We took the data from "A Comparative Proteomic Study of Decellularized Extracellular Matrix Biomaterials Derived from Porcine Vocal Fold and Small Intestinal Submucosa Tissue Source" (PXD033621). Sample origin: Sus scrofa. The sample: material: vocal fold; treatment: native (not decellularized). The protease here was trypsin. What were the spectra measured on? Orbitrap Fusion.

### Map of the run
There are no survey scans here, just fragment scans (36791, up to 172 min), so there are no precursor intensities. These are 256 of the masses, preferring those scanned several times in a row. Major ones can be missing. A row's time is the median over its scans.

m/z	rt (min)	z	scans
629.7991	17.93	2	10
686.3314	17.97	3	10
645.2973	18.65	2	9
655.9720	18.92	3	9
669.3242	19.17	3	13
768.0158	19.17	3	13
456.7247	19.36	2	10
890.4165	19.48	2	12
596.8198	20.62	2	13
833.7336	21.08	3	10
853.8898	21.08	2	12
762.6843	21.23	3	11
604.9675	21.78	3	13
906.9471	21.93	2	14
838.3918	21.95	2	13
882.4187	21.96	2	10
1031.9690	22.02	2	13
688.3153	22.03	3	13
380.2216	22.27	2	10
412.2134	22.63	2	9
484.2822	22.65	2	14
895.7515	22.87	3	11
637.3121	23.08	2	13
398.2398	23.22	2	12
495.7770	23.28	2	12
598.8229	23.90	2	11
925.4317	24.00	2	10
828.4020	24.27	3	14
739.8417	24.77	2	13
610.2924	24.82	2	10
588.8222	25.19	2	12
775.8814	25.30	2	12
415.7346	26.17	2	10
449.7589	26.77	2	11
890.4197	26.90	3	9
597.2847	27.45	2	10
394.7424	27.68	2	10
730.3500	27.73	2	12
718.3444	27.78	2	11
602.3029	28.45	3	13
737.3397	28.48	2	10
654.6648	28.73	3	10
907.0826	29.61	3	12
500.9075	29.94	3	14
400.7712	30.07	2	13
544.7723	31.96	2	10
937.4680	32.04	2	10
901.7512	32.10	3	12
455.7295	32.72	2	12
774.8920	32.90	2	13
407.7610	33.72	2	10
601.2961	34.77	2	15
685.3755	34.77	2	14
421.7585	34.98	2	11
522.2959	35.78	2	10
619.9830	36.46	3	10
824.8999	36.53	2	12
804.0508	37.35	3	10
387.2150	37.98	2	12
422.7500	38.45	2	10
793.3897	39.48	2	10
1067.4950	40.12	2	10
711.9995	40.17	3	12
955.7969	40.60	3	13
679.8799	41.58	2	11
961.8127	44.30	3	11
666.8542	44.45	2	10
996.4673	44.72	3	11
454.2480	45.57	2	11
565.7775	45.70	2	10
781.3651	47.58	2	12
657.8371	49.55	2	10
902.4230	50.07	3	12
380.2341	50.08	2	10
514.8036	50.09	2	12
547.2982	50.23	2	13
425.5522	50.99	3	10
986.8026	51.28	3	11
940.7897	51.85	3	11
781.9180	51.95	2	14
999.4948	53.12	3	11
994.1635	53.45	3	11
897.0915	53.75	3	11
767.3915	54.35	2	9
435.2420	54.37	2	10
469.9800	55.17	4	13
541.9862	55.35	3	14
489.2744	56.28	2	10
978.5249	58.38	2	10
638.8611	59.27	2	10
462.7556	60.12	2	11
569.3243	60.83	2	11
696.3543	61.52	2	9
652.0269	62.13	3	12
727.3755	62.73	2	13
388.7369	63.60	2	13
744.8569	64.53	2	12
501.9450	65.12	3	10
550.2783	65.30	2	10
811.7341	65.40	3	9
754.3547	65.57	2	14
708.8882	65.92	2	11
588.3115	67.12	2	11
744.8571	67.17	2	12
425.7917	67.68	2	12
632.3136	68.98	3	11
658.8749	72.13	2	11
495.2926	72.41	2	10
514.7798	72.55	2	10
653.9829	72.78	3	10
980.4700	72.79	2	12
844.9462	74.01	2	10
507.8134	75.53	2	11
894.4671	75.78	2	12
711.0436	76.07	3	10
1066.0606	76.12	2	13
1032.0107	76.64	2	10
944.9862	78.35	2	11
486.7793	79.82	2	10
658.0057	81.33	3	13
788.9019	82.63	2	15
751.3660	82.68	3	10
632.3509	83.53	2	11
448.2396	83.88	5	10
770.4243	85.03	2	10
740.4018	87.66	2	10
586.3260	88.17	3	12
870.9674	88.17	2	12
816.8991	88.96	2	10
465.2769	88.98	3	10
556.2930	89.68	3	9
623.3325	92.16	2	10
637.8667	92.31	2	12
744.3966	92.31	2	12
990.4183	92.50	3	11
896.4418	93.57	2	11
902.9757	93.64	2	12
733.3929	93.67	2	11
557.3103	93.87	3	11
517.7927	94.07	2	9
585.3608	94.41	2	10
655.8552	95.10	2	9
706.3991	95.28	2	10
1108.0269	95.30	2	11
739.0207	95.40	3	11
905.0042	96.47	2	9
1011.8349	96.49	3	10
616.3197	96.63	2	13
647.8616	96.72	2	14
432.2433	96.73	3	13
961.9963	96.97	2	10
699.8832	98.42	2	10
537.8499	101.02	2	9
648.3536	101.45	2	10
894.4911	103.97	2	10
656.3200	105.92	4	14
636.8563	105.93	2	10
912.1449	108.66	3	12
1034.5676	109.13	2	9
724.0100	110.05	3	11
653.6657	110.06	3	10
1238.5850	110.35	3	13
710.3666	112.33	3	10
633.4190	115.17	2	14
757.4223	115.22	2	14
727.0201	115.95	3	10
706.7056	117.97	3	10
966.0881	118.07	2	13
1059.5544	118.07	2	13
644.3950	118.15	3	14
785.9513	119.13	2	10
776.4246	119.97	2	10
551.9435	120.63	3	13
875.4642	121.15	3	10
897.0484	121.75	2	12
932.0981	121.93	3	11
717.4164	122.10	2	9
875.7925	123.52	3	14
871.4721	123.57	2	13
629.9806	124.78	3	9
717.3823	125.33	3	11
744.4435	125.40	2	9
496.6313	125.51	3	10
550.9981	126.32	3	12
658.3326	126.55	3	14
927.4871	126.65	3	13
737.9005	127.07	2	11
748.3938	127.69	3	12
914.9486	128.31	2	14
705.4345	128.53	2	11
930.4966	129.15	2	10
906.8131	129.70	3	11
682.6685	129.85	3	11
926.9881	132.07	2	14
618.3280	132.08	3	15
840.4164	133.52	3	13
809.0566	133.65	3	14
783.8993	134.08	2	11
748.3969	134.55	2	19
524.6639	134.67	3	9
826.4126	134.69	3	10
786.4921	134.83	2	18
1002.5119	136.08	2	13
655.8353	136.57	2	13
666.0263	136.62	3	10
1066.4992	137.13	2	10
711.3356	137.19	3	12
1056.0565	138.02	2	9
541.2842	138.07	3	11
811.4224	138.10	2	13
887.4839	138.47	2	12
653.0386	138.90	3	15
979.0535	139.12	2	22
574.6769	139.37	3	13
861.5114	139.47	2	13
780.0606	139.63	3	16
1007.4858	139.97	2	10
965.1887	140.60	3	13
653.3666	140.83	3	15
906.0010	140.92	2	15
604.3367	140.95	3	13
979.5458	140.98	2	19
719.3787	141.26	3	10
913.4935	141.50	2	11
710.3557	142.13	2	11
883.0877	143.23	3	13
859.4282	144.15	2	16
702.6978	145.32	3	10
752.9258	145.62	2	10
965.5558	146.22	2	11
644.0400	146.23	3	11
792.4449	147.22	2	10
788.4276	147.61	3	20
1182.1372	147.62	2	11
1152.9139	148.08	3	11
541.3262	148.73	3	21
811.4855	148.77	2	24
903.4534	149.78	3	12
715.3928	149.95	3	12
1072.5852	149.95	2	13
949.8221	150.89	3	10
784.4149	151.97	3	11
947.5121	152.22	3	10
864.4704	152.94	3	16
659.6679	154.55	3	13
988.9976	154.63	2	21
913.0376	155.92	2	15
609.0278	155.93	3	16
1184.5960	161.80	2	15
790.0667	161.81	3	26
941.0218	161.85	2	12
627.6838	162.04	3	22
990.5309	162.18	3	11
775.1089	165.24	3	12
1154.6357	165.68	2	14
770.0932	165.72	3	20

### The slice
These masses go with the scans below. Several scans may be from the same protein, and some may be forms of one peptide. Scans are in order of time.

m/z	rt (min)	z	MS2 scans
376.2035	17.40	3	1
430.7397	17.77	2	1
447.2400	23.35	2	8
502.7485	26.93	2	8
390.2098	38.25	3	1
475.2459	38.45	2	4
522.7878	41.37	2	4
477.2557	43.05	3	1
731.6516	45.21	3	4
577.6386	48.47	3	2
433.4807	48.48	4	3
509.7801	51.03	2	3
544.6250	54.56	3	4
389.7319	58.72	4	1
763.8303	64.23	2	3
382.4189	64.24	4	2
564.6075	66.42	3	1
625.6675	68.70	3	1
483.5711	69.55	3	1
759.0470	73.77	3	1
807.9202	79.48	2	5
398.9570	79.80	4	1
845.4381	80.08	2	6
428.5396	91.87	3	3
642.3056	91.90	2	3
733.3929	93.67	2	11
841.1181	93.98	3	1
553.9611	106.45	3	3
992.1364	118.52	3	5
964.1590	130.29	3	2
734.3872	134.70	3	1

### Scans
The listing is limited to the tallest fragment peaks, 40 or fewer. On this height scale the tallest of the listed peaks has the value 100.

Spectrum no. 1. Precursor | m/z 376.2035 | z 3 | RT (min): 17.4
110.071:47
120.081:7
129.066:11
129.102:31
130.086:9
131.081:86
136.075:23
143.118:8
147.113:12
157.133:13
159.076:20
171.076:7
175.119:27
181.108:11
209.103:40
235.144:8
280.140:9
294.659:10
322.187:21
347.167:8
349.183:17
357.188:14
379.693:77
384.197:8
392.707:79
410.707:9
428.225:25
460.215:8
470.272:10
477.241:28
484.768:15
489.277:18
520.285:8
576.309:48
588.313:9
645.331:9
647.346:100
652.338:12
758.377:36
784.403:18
Potential peptides:
1. SALAHAVQSSR (confident, 99%)
Fragment ions:
* 175.119 = y1
* 349.183 = y3
* 477.241 = y4
* 576.309 = y5
* 647.346 = y6
* 784.403 = y7
* 392.707 = y7 2+
* 428.225 = y8 2+
* 484.768 = y9 2+
* 520.285 = y10 2+
* 159.076 = b2
* 460.215 = y4-NH3
* 384.197 = y7-NH3 2+
* 131.081 = a2
* 181.108 = int AH-CO
* 209.103 = int AH
* 280.140 = int AHA
* 322.187 = int LAH
* 110.071 = H immonium

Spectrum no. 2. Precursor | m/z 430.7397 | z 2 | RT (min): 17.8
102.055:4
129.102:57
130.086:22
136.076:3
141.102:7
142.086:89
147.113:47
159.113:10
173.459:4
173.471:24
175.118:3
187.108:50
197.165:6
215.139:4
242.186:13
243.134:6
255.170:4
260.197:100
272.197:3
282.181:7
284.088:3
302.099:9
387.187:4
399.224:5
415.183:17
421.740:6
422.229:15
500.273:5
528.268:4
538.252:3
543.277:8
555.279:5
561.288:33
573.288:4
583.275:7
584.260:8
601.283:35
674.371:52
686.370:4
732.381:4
Potential peptides:
1. K[Carboxymethyl]LEGDLK (leaning, 75%)
2. something unlisted (doubtful, 25%)
Fragment ions:
* 147.113 = y1
* 260.197 = y2
* 561.288 = y5
* 674.371 = y6
* 601.283 = b5
* 129.102 = y1-H2O
* 130.086 = y1-NH3
* 242.186 = y2-H2O
* 543.277 = y5-H2O
* 282.181 = b2-H2O
* 583.275 = b5-H2O
* 584.260 = b5-NH3
* 159.113 = a1
* 272.197 = a2
* 573.288 = a5
* 422.229 = p-NH3 2+
* 215.139 = int LE-CO
* 243.134 = int LE
* 284.088 = int EGD-H2O
* 302.099 = int EGD
* 415.183 = int LEGD
* 102.055 = E immonium

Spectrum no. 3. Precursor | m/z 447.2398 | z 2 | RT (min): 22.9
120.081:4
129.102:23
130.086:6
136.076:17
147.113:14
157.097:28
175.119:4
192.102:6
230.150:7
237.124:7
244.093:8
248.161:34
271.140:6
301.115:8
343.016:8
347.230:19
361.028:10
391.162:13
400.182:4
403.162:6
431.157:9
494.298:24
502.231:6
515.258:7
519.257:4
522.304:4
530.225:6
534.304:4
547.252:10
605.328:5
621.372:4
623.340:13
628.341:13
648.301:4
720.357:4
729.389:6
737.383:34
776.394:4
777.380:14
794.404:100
Potential peptides:
1. VGNEFVTK (confident, 99%)
Fragment ions:
* 147.113 = y1
* 248.161 = y2
* 347.230 = y3
* 494.298 = y4
* 623.340 = y5
* 737.383 = y6
* 794.404 = y7
* 157.097 = b2
* 271.140 = b3
* 400.182 = b4
* 547.252 = b5
* 130.086 = y1-NH3
* 230.150 = y2-H2O
* 605.328 = y5-H2O
* 720.357 = y6-NH3
* 776.394 = y7-H2O
* 777.380 = y7-NH3
* 530.225 = b5-NH3
* 129.102 = a2
* 519.257 = a5
* 244.093 = int NE
* 301.115 = int GNE
* 391.162 = int NEF
* 120.081 = F immonium

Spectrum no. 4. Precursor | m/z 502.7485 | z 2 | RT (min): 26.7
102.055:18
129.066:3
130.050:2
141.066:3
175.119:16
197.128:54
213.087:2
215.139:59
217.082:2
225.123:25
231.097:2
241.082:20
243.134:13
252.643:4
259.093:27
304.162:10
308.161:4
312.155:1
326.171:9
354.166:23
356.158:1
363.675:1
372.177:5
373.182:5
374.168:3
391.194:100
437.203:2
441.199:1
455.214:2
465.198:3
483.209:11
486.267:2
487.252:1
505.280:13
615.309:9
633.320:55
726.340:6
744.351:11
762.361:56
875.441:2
Potential peptides:
1. ELEEISER (tentative, 50%)
2. ELEELSER (tentative, 50%)
The I/L forms fit the peaks equally well.
Fragment ions (first sequence):
* 175.119 = y1
* 304.162 = y2
* 391.194 = y3
* 252.643 = y4 2+
* 633.320 = y5
* 762.361 = y6
* 875.441 = y7
* 243.134 = b2
* 372.177 = b3
* 373.182 = y3-H2O
* 374.168 = y3-NH3
* 486.267 = y4-H2O
* 487.252 = y4-NH3
* 615.309 = y5-H2O
* 308.161 = y5-H2O 2+
* 744.351 = y6-H2O
* 225.123 = b2-H2O
* 354.166 = b3-H2O
* 483.209 = b4-H2O
* 102.055 = a1
* 215.139 = a2
* 217.082 = int SE
* 231.097 = int EE-CO
* 241.082 = int EE-H2O
* 259.093 = int EE

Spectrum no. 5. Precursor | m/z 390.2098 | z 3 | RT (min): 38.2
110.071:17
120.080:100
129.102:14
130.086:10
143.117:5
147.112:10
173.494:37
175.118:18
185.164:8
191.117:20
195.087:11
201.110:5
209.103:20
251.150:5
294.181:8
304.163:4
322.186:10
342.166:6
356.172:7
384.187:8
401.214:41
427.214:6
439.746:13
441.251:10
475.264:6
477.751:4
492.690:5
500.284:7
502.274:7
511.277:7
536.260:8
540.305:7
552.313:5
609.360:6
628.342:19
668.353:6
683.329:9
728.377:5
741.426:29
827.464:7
Potential peptides:
1. FGHTK[Carboxymethyl]VFFK (leaning, 70%)
2. something unlisted (doubtful, 30%)
Fragment ions:
* 147.112 = y1
* 294.181 = y2
* 441.251 = y3
* 827.464 = y6
* 511.277 = y8 2+
* 728.377 = b6
* 129.102 = y1-H2O
* 130.086 = y1-NH3
* 502.274 = y8-H2O 2+
* 356.172 = b6-NH3 2+
* 110.071 = H immonium
* 120.080 = F immonium

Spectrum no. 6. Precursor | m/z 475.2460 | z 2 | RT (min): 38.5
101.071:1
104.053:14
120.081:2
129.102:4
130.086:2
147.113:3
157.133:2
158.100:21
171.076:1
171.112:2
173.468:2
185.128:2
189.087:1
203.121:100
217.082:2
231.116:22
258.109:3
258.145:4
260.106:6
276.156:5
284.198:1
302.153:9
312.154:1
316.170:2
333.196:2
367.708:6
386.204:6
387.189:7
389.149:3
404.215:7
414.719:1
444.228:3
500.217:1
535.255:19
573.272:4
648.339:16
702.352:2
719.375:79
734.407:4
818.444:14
Potential peptides:
1. MVALMQEK (confident, 99%)
Fragment ions:
* 147.113 = y1
* 276.156 = y2
* 404.215 = y3
* 535.255 = y4
* 648.339 = y5
* 719.375 = y6
* 818.444 = y7
* 231.116 = b2
* 302.153 = b3
* 129.102 = y1-H2O
* 130.086 = y1-NH3
* 258.145 = y2-H2O
* 386.204 = y3-H2O
* 387.189 = y3-NH3
* 702.352 = y6-NH3
* 203.121 = a2
* 157.133 = int AL-CO
* 171.112 = int VA
* 185.128 = int AL
* 258.109 = int QE
* 260.106 = int MQ
* 284.198 = int VAL
* 316.170 = int ALM
* 389.149 = int MQE
* 444.228 = int ALMQ
* 101.071 = Q immonium
* 104.053 = M immonium

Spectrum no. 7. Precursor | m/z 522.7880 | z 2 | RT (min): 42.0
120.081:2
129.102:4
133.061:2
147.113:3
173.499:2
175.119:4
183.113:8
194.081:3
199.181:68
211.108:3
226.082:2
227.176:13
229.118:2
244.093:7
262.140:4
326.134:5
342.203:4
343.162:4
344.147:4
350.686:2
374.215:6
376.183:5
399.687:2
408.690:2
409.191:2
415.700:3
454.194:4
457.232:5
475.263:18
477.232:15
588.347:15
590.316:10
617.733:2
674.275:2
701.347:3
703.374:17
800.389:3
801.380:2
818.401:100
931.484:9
Potential peptides:
1. LIN[Deamidated]DLTAQR (confident, 99%)
Fragment ions:
* 175.119 = y1
* 374.215 = y3
* 475.263 = y4
* 588.347 = y5
* 703.374 = y6
* 818.401 = y7
* 931.484 = y8
* 227.176 = b2
* 342.203 = b3
* 457.232 = b4
* 800.389 = y7-H2O
* 801.380 = y7-NH3
* 199.181 = a2
* 229.118 = int IN[Deamidated]
* 344.147 = int IN[Deamidated]D

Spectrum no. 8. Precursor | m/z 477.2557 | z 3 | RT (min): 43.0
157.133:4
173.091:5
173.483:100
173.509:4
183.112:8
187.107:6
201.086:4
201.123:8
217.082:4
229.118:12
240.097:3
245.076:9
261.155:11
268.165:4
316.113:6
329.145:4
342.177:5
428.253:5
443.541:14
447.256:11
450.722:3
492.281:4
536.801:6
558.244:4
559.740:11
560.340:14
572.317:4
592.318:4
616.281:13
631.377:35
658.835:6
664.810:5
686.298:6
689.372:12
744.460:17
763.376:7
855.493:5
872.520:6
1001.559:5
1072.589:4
Potential peptides:
1. LDEAEQLALK[Carboxymethyl]GGK (doubtful, 35%)
2. LDEAEQIALK[Carboxymethyl]GGK (doubtful, 35%)
3. something unlisted (doubtful, 30%)
The I/L forms fit the peaks equally well.
Fragment ions (first sequence):
* 261.155 = y3
* 447.256 = y4
* 560.340 = y5
* 631.377 = y6
* 744.460 = y7
* 872.520 = y8
* 1001.559 = y9
* 1072.589 = y10
* 536.801 = y10 2+
* 658.835 = y12 2+
* 229.118 = b2
* 558.244 = b5
* 686.298 = b6
* 187.107 = y2-NH3
* 855.493 = y8-NH3
* 428.253 = y8-NH3 2+
* 492.281 = y9-H2O 2+
* 592.318 = y11-H2O 2+
* 201.123 = a2
* 173.091 = int EA-CO
* 201.086 = int EA
* 217.082 = int DE-CO
* 245.076 = int DE
* 316.113 = int DEA
* 329.145 = int AEQ

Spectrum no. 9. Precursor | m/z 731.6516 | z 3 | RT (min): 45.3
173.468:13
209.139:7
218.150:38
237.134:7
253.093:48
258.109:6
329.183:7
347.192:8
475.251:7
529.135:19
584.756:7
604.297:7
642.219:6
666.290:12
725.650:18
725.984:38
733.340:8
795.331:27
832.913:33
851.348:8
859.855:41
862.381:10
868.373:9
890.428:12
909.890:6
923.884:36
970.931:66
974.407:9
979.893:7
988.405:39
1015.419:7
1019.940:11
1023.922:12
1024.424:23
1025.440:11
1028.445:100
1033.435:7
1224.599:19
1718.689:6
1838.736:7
Potential peptides:
1. HDC[Carboxymethyl]DLLREQYEEEQEAK (confident, 99%)
Fragment ions:
* 218.150 = y2
* 347.192 = y3
* 475.251 = y4
* 604.297 = y5
* 733.340 = y6
* 862.381 = y7
* 1025.440 = y8
* 832.913 = y13 2+
* 890.428 = y14 2+
* 970.931 = y15 2+
* 1028.445 = y16 2+
* 253.093 = b2
* 529.135 = b4
* 642.219 = b5
* 584.756 = b9 2+
* 666.290 = b10 2+
* 795.331 = b12 2+
* 1718.689 = b13
* 859.855 = b13 2+
* 923.884 = b14 2+
* 988.405 = b15 2+
* 1023.922 = b16 2+
* 329.183 = y3-H2O
* 1019.940 = y16-NH3 2+
* 851.348 = b13-NH3 2+
* 979.893 = b15-NH3 2+
* 725.650 = p-H2O 3+
* 725.984 = p-NH3 3+
* 258.109 = int EQ
* 1024.424 = b16 2+ isotope

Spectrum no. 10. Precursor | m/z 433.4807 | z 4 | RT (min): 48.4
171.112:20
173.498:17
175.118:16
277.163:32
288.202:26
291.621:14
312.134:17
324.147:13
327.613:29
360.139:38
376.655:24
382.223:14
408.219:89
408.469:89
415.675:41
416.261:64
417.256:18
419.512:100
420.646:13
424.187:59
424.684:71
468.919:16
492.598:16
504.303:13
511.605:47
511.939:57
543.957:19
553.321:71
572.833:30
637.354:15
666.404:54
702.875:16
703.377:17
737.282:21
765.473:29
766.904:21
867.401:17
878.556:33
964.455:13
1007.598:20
Potential peptides:
1. TPGAMEHELVLHQLR (confident, 99%)
Fragment ions:
* 175.118 = y1
* 288.202 = y2
* 416.261 = y3
* 553.321 = y4
* 277.163 = y4 2+
* 666.404 = y5
* 765.473 = y6
* 878.556 = y7
* 1007.598 = y8
* 504.303 = y8 2+
* 572.833 = y9 2+
* 382.223 = y9 3+
* 637.354 = y10 2+
* 702.875 = y11 2+
* 468.919 = y11 3+
* 492.598 = y12 3+
* 766.904 = y13 2+
* 511.605 = y13 3+
* 543.957 = y14 3+
* 408.219 = y14 4+
* 171.112 = a2
* 408.469 = y14 4+ isotope
* 511.939 = y13 3+ isotope
* 703.377 = y11 2+ isotope

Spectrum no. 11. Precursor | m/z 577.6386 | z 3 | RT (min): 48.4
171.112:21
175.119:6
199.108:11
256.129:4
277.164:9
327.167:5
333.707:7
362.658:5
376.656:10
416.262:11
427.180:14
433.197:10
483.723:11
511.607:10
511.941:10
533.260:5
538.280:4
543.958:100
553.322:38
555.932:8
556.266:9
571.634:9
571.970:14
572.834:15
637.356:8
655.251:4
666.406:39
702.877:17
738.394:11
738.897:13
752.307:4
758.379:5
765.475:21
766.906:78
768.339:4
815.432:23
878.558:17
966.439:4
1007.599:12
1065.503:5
The same neutral mass as scan 10, at another charge and at about the same time. Shared peaks include scan 10's y7, y8, y9 2+, y10 2+, y11 2+, y13 2+, y13 3+ and y14 3+.
Potential peptides:
1. TPGAMEHELVLHQLR (confident, 99%)
Fragment ions:
* 175.119 = y1
* 416.262 = y3
* 553.322 = y4
* 277.164 = y4 2+
* 666.406 = y5
* 333.707 = y5 2+
* 765.475 = y6
* 878.558 = y7
* 1007.599 = y8
* 572.834 = y9 2+
* 637.356 = y10 2+
* 702.877 = y11 2+
* 738.394 = y12 2+
* 766.906 = y13 2+
* 511.607 = y13 3+
* 815.432 = y14 2+
* 543.958 = y14 3+
* 199.108 = b2
* 256.129 = b3
* 327.167 = b4
* 362.658 = b7 2+
* 427.180 = b8 2+
* 966.439 = b9
* 483.723 = b9 2+
* 1065.503 = b10
* 533.260 = b10 2+
* 171.112 = a2
* 571.634 = p-H2O 3+
* 571.970 = p-NH3 3+
* 511.941 = y13 3+ isotope
* 738.897 = y12 2+ isotope

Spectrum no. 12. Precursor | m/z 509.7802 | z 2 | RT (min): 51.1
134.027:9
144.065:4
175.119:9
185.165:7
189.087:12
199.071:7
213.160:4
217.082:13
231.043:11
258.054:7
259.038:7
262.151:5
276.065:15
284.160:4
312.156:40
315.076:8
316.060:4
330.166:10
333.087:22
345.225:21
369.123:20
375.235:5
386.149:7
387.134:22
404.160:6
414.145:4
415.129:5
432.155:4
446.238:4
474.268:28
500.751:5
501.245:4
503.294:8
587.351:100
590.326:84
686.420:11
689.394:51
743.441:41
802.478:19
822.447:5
Potential peptides:
1. DTLVSQLSR (confident, 99%)
Fragment ions:
* 175.119 = y1
* 262.151 = y2
* 375.235 = y3
* 503.294 = y4
* 590.326 = y5
* 689.394 = y6
* 802.478 = y7
* 217.082 = b2
* 330.166 = b3
* 199.071 = b2-H2O
* 312.156 = b3-H2O
* 189.087 = a2
* 185.165 = int LV-CO
* 213.160 = int LV
Apparently also in the isolation window: C[Carboxymethyl]NGVLEGIR (2+, m/z 509.75): b2 276.065, b3 333.087, y3 345.225, b4 432.155, y4 474.268, y5 587.351, y6 686.420, y7 743.441

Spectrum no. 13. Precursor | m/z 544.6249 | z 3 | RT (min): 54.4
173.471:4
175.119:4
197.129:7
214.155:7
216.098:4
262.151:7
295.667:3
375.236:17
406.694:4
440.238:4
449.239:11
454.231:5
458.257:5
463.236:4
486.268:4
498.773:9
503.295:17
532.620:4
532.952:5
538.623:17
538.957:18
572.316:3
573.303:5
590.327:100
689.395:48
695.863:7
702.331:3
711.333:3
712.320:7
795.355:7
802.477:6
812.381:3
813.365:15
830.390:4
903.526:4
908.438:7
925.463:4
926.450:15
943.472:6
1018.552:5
Compared with scan 12, this peptide measures about 613.31 Da heavier. Recurring here: scan 12's y1, y2, y3, y4, y5, y6 and y7. Moved by the same mass: scan 12's b2 to 830.390 (b7 here), b3 to 943.472 (b8 here).
Potential peptides:
1. QLDEKDTLVSQLSR (confident, 99%)
Fragment ions:
* 175.119 = y1
* 262.151 = y2
* 375.236 = y3
* 503.295 = y4
* 590.327 = y5
* 295.667 = y5 2+
* 689.395 = y6
* 802.477 = y7
* 903.526 = y8
* 1018.552 = y9
* 695.863 = y12 2+
* 830.390 = b7
* 943.472 = b8
* 486.268 = y4-NH3
* 572.316 = y5-H2O
* 573.303 = y5-NH3
* 711.333 = b6-H2O
* 712.320 = b6-NH3
* 812.381 = b7-H2O
* 813.365 = b7-NH3
* 406.694 = b7-H2O 2+
* 925.463 = b8-H2O
* 926.450 = b8-NH3
* 463.236 = b8-H2O 2+
* 214.155 = a2
* 538.623 = p-H2O 3+
* 216.098 = int SQ
* 538.957 = p-H2O 3+ isotope

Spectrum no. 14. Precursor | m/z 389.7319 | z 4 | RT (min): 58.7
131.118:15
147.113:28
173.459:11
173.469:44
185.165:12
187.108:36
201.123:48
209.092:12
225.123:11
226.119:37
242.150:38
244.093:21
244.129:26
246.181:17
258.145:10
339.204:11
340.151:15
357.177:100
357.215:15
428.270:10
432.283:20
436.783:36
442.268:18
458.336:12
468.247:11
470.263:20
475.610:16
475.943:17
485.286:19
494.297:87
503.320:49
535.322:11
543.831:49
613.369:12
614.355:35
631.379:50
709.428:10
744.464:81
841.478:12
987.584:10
Potential peptides:
1. LQDLVDKLQAK[Carboxymethyl]VK (leaning, 75%)
2. something unlisted (doubtful, 25%)
Fragment ions:
* 147.113 = y1
* 246.181 = y2
* 432.283 = y3
* 503.320 = y4
* 631.379 = y5
* 744.464 = y6
* 436.783 = y7 2+
* 987.584 = y8
* 494.297 = y8 2+
* 543.831 = y9 2+
* 242.150 = b2
* 357.177 = b3
* 470.263 = b4
* 614.355 = y5-NH3
* 428.270 = y7-NH3 2+
* 485.286 = y8-H2O 2+
* 535.322 = y9-NH3 2+
* 225.123 = b2-NH3
* 340.151 = b3-NH3
* 442.268 = a4
* 244.093 = int QD
* 244.129 = int DK
* 258.145 = int AK[Carboxymethyl]
* 357.215 = int DKL

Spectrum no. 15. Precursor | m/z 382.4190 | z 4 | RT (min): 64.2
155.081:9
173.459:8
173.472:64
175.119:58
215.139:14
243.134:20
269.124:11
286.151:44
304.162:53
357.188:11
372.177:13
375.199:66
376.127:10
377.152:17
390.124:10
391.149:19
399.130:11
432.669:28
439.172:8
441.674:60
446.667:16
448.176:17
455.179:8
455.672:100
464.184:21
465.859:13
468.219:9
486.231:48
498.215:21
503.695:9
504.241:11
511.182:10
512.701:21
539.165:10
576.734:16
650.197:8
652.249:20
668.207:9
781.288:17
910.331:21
Potential peptides:
1. IEELEEEIEAER with a calcium ion in place of two protons (+37.947 Da); the site is not settled (tentative, 45%)
2. IEELEEELEAER plus a calcium ion in place of two protons (+37.947 Da), site not determined (tentative, 45%)
The I/L forms fit the peaks equally well.
Fragment ions (first sequence):
* 175.119 = y1
* 304.162 = y2
* 375.199 = y3
* 504.241 = y4
* 243.134 = b2
* 372.177 = b3
* 652.249 = b5
* 781.288 = b6
* 910.331 = b7
* 286.151 = y2-H2O
* 357.188 = y3-H2O
* 486.231 = y4-H2O
* 512.701 = y8-H2O 2+
* 215.139 = a2
* 539.165 = int EELE[Cation:Ca]

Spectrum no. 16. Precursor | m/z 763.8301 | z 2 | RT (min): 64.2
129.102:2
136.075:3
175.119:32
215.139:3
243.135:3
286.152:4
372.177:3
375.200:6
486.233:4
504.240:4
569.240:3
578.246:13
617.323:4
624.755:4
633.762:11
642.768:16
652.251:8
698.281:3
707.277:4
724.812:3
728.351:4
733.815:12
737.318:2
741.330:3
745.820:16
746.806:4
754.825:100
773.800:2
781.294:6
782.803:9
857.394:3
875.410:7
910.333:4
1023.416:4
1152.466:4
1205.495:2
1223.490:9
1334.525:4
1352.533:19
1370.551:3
Potential peptides:
1. IEELEEEIEAER and a calcium ion in place of two protons (+37.947 Da), position not fixed by the fragments (tentative, 45%)
2. IEELEEELEAER, carrying a calcium ion in place of two protons (+37.947 Da) at an undetermined site (tentative, 45%)
The I/L forms fit the peaks equally well.
Fragment ions (first sequence):
* 175.119 = y1
* 375.200 = y3
* 504.240 = y4
* 617.323 = y5
* 875.410 = y7
* 578.246 = y9 2+
* 642.768 = y10 2+
* 707.277 = y11 2+
* 243.135 = b2
* 372.177 = b3
* 652.251 = b5
* 781.294 = b6
* 910.333 = b7
* 1023.416 = b8
* 1152.466 = b9
* 1223.490 = b10
* 1352.533 = b11
* 286.152 = y2-H2O
* 486.233 = y4-H2O
* 728.351 = y6-H2O
* 857.394 = y7-H2O
* 569.240 = y9-H2O 2+
* 633.762 = y10-H2O 2+
* 698.281 = y11-H2O 2+
* 1205.495 = b10-H2O
* 1334.525 = b11-H2O
* 215.139 = a2
* 754.825 = p-H2O 2+

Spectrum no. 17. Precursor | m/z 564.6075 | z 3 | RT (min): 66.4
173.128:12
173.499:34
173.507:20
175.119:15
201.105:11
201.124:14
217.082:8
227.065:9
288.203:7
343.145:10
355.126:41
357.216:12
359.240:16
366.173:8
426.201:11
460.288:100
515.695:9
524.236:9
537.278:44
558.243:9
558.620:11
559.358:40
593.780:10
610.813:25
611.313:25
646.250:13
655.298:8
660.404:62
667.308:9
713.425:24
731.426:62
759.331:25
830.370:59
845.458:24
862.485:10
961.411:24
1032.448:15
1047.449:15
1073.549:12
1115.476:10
Potential peptides:
1. EDQVFPMNPPKFDK (fairly confident, 90%)
Fragment ions:
* 845.458 = y7
* 1073.549 = y9
* 537.278 = y9 2+
* 610.813 = y10 2+
* 961.411 = b8
* 227.065 = b2-H2O
* 355.126 = b3-H2O
* 217.082 = a2
* 343.145 = int PMN
* 611.313 = y10 2+ isotope
Apparently also in the isolation window: YSHEEIAMATVTALR (3+, m/z 564.62): y1 175.119, y2 288.203, y3 359.240, y4 460.288, y5 559.358, b5 646.250, y6 660.404, b6 759.331, b7 830.370, y8 862.485, b9 1032.448

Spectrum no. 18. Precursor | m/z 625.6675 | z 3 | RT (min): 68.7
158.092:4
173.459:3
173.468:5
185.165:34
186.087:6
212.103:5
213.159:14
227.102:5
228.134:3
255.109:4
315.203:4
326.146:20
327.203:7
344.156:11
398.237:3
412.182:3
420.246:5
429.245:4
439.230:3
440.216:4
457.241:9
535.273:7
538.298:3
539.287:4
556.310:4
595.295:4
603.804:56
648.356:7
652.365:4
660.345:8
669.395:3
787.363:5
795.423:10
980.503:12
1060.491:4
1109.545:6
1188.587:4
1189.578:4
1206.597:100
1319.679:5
Potential peptides:
1. VLNASAIPEGQFIDSK[Carboxymethyl]K (leaning, 65%)
2. VLNASAIPEGQFIDSKK[Carboxymethyl] (doubtful, 10%)
3. something unlisted (doubtful, 25%)
The fragments leave the site open.
Fragment ions (first sequence):
* 420.246 = y3
* 535.273 = y4
* 648.356 = y5
* 795.423 = y6
* 980.503 = y8
* 1109.545 = y9
* 1206.597 = y10
* 603.804 = y10 2+
* 1319.679 = y11
* 660.345 = y11 2+
* 213.159 = b2
* 327.203 = b3
* 398.237 = b4
* 556.310 = b6
* 669.395 = b7
* 315.203 = y2-H2O
* 1188.587 = y10-H2O
* 1189.578 = y10-NH3
* 595.295 = y10-NH3 2+
* 538.298 = b6-H2O
* 539.287 = b6-NH3
* 652.365 = b7-NH3
* 185.165 = a2
* 158.092 = int NA-CO
* 186.087 = int NA
* 227.102 = int PE
* 228.134 = int LN
* 344.156 = int NASA
* 412.182 = int PEGQ

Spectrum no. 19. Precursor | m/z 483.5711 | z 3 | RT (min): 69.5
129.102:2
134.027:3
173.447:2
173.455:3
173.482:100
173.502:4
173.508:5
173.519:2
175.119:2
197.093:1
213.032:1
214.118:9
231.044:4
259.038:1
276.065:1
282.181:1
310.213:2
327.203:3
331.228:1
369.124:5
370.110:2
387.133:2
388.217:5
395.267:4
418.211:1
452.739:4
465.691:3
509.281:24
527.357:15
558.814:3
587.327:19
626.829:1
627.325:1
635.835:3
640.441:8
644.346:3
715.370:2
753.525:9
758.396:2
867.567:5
Potential peptides:
1. C[Carboxymethyl]NGVLEGIRIC[Carboxymethyl]R (confident, 99%)
Fragment ions:
* 175.119 = y1
* 388.217 = y6 2+
* 452.739 = y7 2+
* 509.281 = y8 2+
* 558.814 = y9 2+
* 587.327 = y10 2+
* 644.346 = y11 2+
* 276.065 = b2
* 758.396 = y6-NH3
* 635.835 = y11-NH3 2+
* 259.038 = b2-NH3
* 134.027 = a1

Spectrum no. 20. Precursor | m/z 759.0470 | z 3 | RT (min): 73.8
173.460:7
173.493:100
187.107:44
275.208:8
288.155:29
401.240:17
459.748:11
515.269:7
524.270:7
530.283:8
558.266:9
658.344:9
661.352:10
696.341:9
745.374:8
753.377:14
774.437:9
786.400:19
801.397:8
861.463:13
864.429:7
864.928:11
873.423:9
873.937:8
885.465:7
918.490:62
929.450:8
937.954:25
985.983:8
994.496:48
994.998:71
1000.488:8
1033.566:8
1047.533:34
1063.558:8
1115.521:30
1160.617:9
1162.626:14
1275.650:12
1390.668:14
Potential peptides:
1. TK[Carboxymethyl]LEQQVDDLEGSLEQEKK (leaning, 75%)
2. something unlisted (doubtful, 25%)
Fragment ions:
* 275.208 = y2
* 661.352 = y5
* 774.437 = y6
* 861.463 = y7
* 918.490 = y8
* 459.748 = y8 2+
* 1047.533 = y9
* 524.270 = y9 2+
* 1160.617 = y10
* 1275.650 = y11
* 1390.668 = y12
* 745.374 = y13 2+
* 937.954 = y16 2+
* 994.496 = y17 2+
* 288.155 = b2
* 401.240 = b3
* 530.283 = b4
* 658.344 = b5
* 786.400 = b6
* 885.465 = b7
* 1000.488 = b8
* 1115.521 = b9
* 558.266 = b9 2+
* 515.269 = y9-H2O 2+
* 864.429 = y15-H2O 2+
* 985.983 = y17-NH3 2+
* 753.377 = p-NH3 3+
* 864.928 = y15-H2O 2+ isotope
* 994.998 = y17 2+ isotope

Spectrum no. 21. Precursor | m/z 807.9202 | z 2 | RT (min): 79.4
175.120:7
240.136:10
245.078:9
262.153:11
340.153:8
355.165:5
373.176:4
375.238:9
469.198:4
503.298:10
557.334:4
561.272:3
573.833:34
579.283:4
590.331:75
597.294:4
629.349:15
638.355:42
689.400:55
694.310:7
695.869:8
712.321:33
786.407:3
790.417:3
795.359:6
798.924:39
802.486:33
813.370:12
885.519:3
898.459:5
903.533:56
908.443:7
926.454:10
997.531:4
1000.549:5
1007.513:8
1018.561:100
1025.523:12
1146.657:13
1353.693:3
Relative to scan 13, the neutral mass is about 17.03 Da lighter. Shared peaks include that scan's y3, y4, y5, y6, y7, y8, y9 and y12 2+. Moved by the same mass: scan 13's b7 to 813.370, b8 to 926.454.
Potential peptides:
1. [Gln->pyro-Glu]-QLDEKDTLVSQLSR (confident, 99%)
Fragment ions:
* 175.120 = y1
* 262.153 = y2
* 375.238 = y3
* 503.298 = y4
* 590.331 = y5
* 689.400 = y6
* 802.486 = y7
* 903.533 = y8
* 1018.561 = y9
* 1146.657 = y10
* 573.833 = y10 2+
* 638.355 = y11 2+
* 695.869 = y12 2+
* 340.153 = b3
* 469.198 = b4
* 597.294 = b5
* 712.321 = b6
* 813.370 = b7
* 926.454 = b8
* 1025.523 = b9
* 1353.693 = b12
* 885.519 = y8-H2O
* 1000.549 = y9-H2O
* 629.349 = y11-H2O 2+
* 579.283 = b5-H2O
* 694.310 = b6-H2O
* 795.359 = b7-H2O
* 908.443 = b8-H2O
* 1007.513 = b9-H2O
* 898.459 = a8
* 997.531 = a9
* 798.924 = p-H2O 2+
* 245.078 = int DE
* 355.165 = int DEK-H2O
* 373.176 = int DEK

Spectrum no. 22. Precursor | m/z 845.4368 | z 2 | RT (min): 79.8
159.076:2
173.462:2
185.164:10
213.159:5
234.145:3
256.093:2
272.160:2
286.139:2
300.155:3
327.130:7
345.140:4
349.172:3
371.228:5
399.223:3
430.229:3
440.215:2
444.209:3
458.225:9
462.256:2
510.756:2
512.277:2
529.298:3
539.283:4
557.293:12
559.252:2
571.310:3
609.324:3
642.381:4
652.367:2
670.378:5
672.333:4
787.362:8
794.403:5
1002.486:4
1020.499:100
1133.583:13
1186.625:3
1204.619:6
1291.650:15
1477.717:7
Potential peptides:
1. VLN[Deamidated]ASAIPEGQFIDSK (fairly confident, 95%)
Fragment ions:
* 234.145 = y2
* 349.172 = y3
* 462.256 = y4
* 609.324 = y5
* 794.403 = y7
* 1020.499 = y9
* 510.756 = y9 2+
* 1133.583 = y10
* 1204.619 = y11
* 1291.650 = y12
* 1477.717 = y14
* 213.159 = b2
* 399.223 = b4
* 557.293 = b6
* 670.378 = b7
* 1002.486 = y9-H2O
* 539.283 = b6-H2O
* 652.367 = b7-H2O
* 185.164 = a2
* 371.228 = a4
* 529.298 = a6
* 642.381 = a7
* 159.076 = int AS
* 272.160 = int SAI
* 300.155 = int LN[Deamidated]A
* 345.140 = int N[Deamidated]ASA
* 559.252 = int PEGQF
* 672.333 = int PEGQFI

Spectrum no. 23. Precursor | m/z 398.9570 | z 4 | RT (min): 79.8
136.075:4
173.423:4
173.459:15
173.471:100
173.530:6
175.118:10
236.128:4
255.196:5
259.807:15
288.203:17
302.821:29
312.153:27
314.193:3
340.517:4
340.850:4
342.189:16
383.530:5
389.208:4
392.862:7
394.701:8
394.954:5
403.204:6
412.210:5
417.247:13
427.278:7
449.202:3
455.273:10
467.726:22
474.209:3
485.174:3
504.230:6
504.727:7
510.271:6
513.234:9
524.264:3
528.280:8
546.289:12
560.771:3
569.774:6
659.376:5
Potential peptides:
1. RANLLQAEIEELR with a calcium ion in place of two protons (+37.947 Da); the site is not settled (fairly confident, 90%)
Fragment ions:
* 175.118 = y1
* 288.203 = y2
* 417.247 = y3
* 546.289 = y4
* 659.376 = y5
* 449.202 = y7 2+
* 513.234 = y8 2+
* 569.774 = y9 2+
* 342.189 = b3
* 455.273 = b4
* 467.726 = b8 2+
* 524.264 = b9 2+
* 528.280 = y4-H2O
* 504.230 = y8-H2O 2+
* 560.771 = y9-H2O 2+
* 314.193 = a3
* 427.278 = a4
* 394.701 = p-NH3 4+
* 394.954 = p-NH3 4+ isotope
* 504.727 = y8-H2O 2+ isotope

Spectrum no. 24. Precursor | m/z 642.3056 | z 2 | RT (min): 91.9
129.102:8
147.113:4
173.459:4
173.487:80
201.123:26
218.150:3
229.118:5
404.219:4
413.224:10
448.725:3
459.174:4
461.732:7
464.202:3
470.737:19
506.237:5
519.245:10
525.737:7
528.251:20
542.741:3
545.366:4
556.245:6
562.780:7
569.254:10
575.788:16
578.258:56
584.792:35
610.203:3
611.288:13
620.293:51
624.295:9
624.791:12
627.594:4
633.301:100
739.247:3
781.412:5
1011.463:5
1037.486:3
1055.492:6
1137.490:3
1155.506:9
Potential peptides: no confident match

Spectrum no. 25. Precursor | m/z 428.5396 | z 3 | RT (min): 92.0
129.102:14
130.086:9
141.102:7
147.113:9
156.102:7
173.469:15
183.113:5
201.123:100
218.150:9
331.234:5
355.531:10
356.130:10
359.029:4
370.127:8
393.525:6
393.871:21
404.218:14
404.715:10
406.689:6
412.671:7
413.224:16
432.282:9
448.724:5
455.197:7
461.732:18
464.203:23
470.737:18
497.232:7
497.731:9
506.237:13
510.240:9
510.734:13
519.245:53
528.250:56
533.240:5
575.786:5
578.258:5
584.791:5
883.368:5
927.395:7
Potential peptides:
1. DIDDLELTLAK with a calcium ion in place of two protons (+37.947 Da) (unlocalised) (fairly confident, 90%)
Fragment ions:
* 147.113 = y1
* 218.150 = y2
* 331.234 = y3
* 432.282 = y4
* 413.224 = y7 2+
* 470.737 = y8 2+
* 528.250 = y9 2+
* 584.791 = y10 2+
* 129.102 = y1-H2O
* 130.086 = y1-NH3
* 404.218 = y7-H2O 2+
* 404.715 = y7-NH3 2+
* 461.732 = y8-H2O 2+
* 519.245 = y9-H2O 2+
* 575.786 = y10-H2O 2+
* 201.123 = a2

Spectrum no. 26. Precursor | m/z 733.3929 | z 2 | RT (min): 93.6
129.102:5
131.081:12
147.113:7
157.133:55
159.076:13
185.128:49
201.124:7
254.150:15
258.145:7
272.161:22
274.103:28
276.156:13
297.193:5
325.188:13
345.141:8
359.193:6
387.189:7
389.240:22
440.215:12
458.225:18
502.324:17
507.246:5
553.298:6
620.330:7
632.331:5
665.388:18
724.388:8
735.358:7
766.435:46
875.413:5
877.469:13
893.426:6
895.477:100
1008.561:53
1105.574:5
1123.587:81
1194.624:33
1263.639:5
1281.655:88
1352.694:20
Potential peptides:
1. LASADIETYLLEK (confident, 99%)
Fragment ions:
* 147.113 = y1
* 276.156 = y2
* 389.240 = y3
* 502.324 = y4
* 665.388 = y5
* 766.435 = y6
* 895.477 = y7
* 1008.561 = y8
* 1123.587 = y9
* 1194.624 = y10
* 1281.655 = y11
* 1352.694 = y12
* 185.128 = b2
* 272.161 = b3
* 458.225 = b5
* 129.102 = y1-H2O
* 258.145 = y2-H2O
* 877.469 = y7-H2O
* 1105.574 = y9-H2O
* 1263.639 = y11-H2O
* 632.331 = y11-H2O 2+
* 254.150 = b3-H2O
* 325.188 = b4-H2O
* 440.215 = b5-H2O
* 553.298 = b6-H2O
* 157.133 = a2
* 724.388 = p-H2O 2+
* 131.081 = int AS-CO
* 159.076 = int AS
* 274.103 = int SAD
* 345.141 = int ASAD
* 387.189 = int SADI
* 507.246 = int IETY

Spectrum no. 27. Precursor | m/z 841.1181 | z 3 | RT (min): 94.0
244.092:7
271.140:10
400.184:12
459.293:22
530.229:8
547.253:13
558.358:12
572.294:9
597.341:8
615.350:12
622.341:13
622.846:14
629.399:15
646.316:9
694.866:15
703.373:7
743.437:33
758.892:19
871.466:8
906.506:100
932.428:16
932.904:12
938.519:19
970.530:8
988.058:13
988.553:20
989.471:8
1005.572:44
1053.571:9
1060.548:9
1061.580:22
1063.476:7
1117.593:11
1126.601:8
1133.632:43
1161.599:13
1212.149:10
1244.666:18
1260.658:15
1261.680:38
Relative to scan 3, the neutral mass is about 1627.87 Da heavier. The peaks in common include that scan's b3, b4 and b5.
Potential peptides:
1. VGNEFVTKGQTVQQVYNAVGALAK (confident, 99%)
Fragment ions:
* 459.293 = y5
* 558.358 = y6
* 629.399 = y7
* 743.437 = y8
* 906.506 = y9
* 1005.572 = y10
* 1133.632 = y11
* 1261.680 = y12
* 938.519 = y18 2+
* 988.058 = y19 2+
* 1061.580 = y20 2+
* 271.140 = b3
* 400.184 = b4
* 547.253 = b5
* 646.316 = b6
* 1060.548 = b10
* 1161.599 = b11
* 1260.658 = b12
* 694.866 = b13 2+
* 758.892 = b14 2+
* 988.553 = y10-NH3
* 1244.666 = y12-NH3
* 622.846 = y12-NH3 2+
* 1117.593 = y21-NH3 2+
* 530.229 = b5-NH3
* 572.294 = b11-H2O 2+
* 244.092 = int NE

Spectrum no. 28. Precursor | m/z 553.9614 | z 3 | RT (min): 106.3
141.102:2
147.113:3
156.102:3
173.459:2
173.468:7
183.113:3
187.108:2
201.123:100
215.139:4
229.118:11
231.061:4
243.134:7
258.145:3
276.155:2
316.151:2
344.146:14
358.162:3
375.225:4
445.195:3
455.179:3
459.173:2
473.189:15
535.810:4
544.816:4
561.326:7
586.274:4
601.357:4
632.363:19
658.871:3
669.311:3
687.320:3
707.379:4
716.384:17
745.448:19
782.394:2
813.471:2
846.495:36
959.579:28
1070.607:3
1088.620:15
Against scan 25, the neutral mass is about 376.27 Da heavier. Recurring here: scan 25's y1. Moved by the same mass, divided by the ion's charge: that scan's y7 2+ to 601.357 (y10 2+ here), y8 2+ to 658.871 (y11 2+ here), y9 2+ to 716.384 (y12 2+ here).
Potential peptides:
1. DIDDLELTLAK[Carboxymethyl]VEK (leaning, 75%)
2. something unlisted (doubtful, 25%)
Fragment ions:
* 147.113 = y1
* 276.155 = y2
* 375.225 = y3
* 561.326 = y4
* 632.363 = y5
* 745.448 = y6
* 846.495 = y7
* 959.579 = y8
* 1088.620 = y9
* 544.816 = y9 2+
* 601.357 = y10 2+
* 658.871 = y11 2+
* 716.384 = y12 2+
* 229.118 = b2
* 344.146 = b3
* 459.173 = b4
* 258.145 = y2-H2O
* 1070.607 = y9-H2O
* 535.810 = y9-H2O 2+
* 707.379 = y12-H2O 2+
* 201.123 = a2
* 316.151 = a3
* 215.139 = int LT
* 231.061 = int DD
* 243.134 = int LE
* 358.162 = int DLE
* 473.189 = int DDLE

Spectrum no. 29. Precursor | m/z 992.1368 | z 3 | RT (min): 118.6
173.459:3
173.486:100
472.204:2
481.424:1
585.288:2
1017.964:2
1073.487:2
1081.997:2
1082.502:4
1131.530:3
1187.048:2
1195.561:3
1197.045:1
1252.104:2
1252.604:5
Potential peptides:
1. N[Deamidated]DLQLQVQAEADSLADAEERC[Carboxymethyl]DQLIK (tentative, 50%)
2. NDLQ[Deamidated]LQVQAEADSLADAEERC[Carboxymethyl]DQLIK (doubtful, 5%)
3. something unlisted (tentative, 45%)
The fragments leave the site open.
Fragment ions (first sequence):
* 1017.964 = y18 2+
* 1081.997 = y19 2+
* 1131.530 = y20 2+
* 1195.561 = y21 2+
* 1252.104 = y22 2+
* 472.204 = b4
* 585.288 = b5
* 1073.487 = y19-NH3 2+
* 1187.048 = y21-NH3 2+
* 1082.502 = y19 2+ isotope
* 1252.604 = y22 2+ isotope

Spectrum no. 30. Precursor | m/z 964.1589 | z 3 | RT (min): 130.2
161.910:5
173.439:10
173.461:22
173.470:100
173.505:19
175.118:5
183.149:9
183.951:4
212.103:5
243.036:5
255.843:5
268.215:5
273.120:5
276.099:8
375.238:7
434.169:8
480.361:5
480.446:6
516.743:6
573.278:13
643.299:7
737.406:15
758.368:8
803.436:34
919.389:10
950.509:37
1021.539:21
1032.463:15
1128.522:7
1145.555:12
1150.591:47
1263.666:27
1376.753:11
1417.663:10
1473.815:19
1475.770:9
Potential peptides:
1. M[Oxidation]QGTLEDQIISANPLLEAFGNAK[Carboxymethyl]TVR (leaning, 70%)
2. something unlisted (doubtful, 30%)
Fragment ions:
* 175.118 = y1
* 375.238 = y3
* 803.436 = y7
* 950.509 = y8
* 1021.539 = y9
* 1150.591 = y10
* 1263.666 = y11
* 1376.753 = y12
* 1473.815 = y13
* 737.406 = y13 2+
* 276.099 = b2
* 434.169 = b4
* 919.389 = b8
* 1032.463 = b9
* 1145.555 = b10
* 1417.663 = b13
* 212.103 = b2-CH4SO
* 1128.522 = b10-NH3
* 273.120 = int SAN

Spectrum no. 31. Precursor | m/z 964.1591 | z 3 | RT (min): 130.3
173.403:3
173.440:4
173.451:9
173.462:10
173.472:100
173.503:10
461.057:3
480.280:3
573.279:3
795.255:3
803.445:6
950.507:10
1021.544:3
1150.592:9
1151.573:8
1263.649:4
Potential peptides:
1. M[Oxidation]QGTLEDQIISANPLLEAFGNAK[Carboxymethyl]TVR (doubtful, 30%)
2. something unlisted (leaning, 70%)
Fragment ions:
* 803.445 = y7
* 950.507 = y8
* 1021.544 = y9
* 1150.592 = y10
* 1263.649 = y11

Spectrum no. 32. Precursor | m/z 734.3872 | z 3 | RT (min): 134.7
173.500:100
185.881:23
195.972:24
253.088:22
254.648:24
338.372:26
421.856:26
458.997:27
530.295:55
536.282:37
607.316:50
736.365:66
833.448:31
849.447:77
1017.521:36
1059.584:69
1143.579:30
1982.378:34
Potential peptides:
1. GTLEDQIISANPLLEAFGNAK (fairly confident, 90%)
Fragment ions:
* 536.282 = y5
* 607.316 = y6
* 736.365 = y7
* 849.447 = y8
* 1059.584 = y10
* 530.295 = y10 2+

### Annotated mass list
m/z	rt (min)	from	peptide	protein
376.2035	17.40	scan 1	SALAHAVQSSR	MYH1 (or a close relative)
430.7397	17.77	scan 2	K[Carboxymethyl]LEGDLK (uncertain)	MYH1 (or a close relative), if the peptide is right
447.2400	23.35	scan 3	VGNEFVTK	MYH1 (or a close relative)
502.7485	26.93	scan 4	ELEEISER (I or L uncertain)	MYH1 (or a close relative)
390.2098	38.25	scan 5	FGHTK[Carboxymethyl]VFFK (uncertain)	MYH1 (or a close relative), if the peptide is right
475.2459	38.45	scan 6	MVALMQEK	MYH1 (or a close relative)
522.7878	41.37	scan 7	LIN[Deamidated]DLTAQR	MYH1 (or a close relative)
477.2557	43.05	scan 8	LDEAEQLALK[Carboxymethyl]GGK (only a guess)	MYH1 (or a close relative), if the peptide is right
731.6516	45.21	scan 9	HDC[Carboxymethyl]DLLREQYEEEQEAK	MYH1 (or a close relative)
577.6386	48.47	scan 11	TPGAMEHELVLHQLR	MYH1 (or a close relative)
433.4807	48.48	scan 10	TPGAMEHELVLHQLR	MYH1 (or a close relative)
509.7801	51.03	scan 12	DTLVSQLSR	MYH1
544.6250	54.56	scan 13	QLDEKDTLVSQLSR	MYH1
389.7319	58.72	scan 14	LQDLVDKLQAK[Carboxymethyl]VK (uncertain)	MYH1 (or a close relative), if the peptide is right
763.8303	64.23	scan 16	IEELEEEIEAER + a calcium ion in place of two protons (+37.947 Da) (site open) (I or L uncertain)	MYH1 (or a close relative)
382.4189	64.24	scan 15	IEELEEEIEAER plus a calcium ion in place of two protons (+37.947 Da), site not determined (I or L uncertain)	MYH1 (or a close relative)
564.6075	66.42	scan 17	EDQVFPMNPPKFDK	MYH1 (or a close relative)
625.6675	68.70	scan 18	VLNASAIPEGQFIDSK[Carboxymethyl]K (uncertain)	MYH1 (or a close relative), if the peptide is right
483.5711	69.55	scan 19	C[Carboxymethyl]NGVLEGIRIC[Carboxymethyl]R	MYH1 (or a close relative)
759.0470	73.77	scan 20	TK[Carboxymethyl]LEQQVDDLEGSLEQEKK (uncertain)	MYH1 (or a close relative), if the peptide is right
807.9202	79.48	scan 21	[Gln->pyro-Glu]-QLDEKDTLVSQLSR	MYH1
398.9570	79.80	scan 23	RANLLQAEIEELR and a calcium ion in place of two protons (+37.947 Da), position not fixed by the fragments	MYH1 (or a close relative)
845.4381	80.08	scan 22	VLN[Deamidated]ASAIPEGQFIDSK	MYH1 (or a close relative)
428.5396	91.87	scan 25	DIDDLELTLAK with a calcium ion in place of two protons (+37.947 Da); the site is not settled	MYH1 (or a close relative)
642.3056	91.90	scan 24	no label	-
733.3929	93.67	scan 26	LASADIETYLLEK	MYH1 (or a close relative)
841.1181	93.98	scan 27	VGNEFVTKGQTVQQVYNAVGALAK	MYH1 (or a close relative)
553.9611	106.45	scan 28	DIDDLELTLAK[Carboxymethyl]VEK (uncertain)	MYH1 (or a close relative), if the peptide is right
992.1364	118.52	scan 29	N[Deamidated]DLQLQVQAEADSLADAEERC[Carboxymethyl]DQLIK (uncertain)	MYH1, if the peptide is right
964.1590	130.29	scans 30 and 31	M[Oxidation]QGTLEDQIISANPLLEAFGNAK[Carboxymethyl]TVR (uncertain)	MYH1 (or a close relative), if the peptide is right
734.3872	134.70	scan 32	GTLEDQIISANPLLEAFGNAK	MYH1 (or a close relative)

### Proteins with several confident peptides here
- Scans 1, 3, 4, 6, 7, 9, 10, 11, 12, 13, 15, 16, 17, 19, 21, 22, 23, 25, 26, 27 and 32: 18 peptides of Myosin-1 (MYH1, Q9TV61). These scans cover residues 74-87, 217-237, 261-273, 409-432, 684-710, 728-743, 881-888, 957-967, 1119-1130, 1146-1153, 1273-1281, 1294-1307, 1331-1358 and 1681-1693 of its 1939 residues. 16 of the peptides could also come from a close relative. Scans 2, 5, 8, 14, 18, 20, 28, 29, 30 and 31 may belong here too.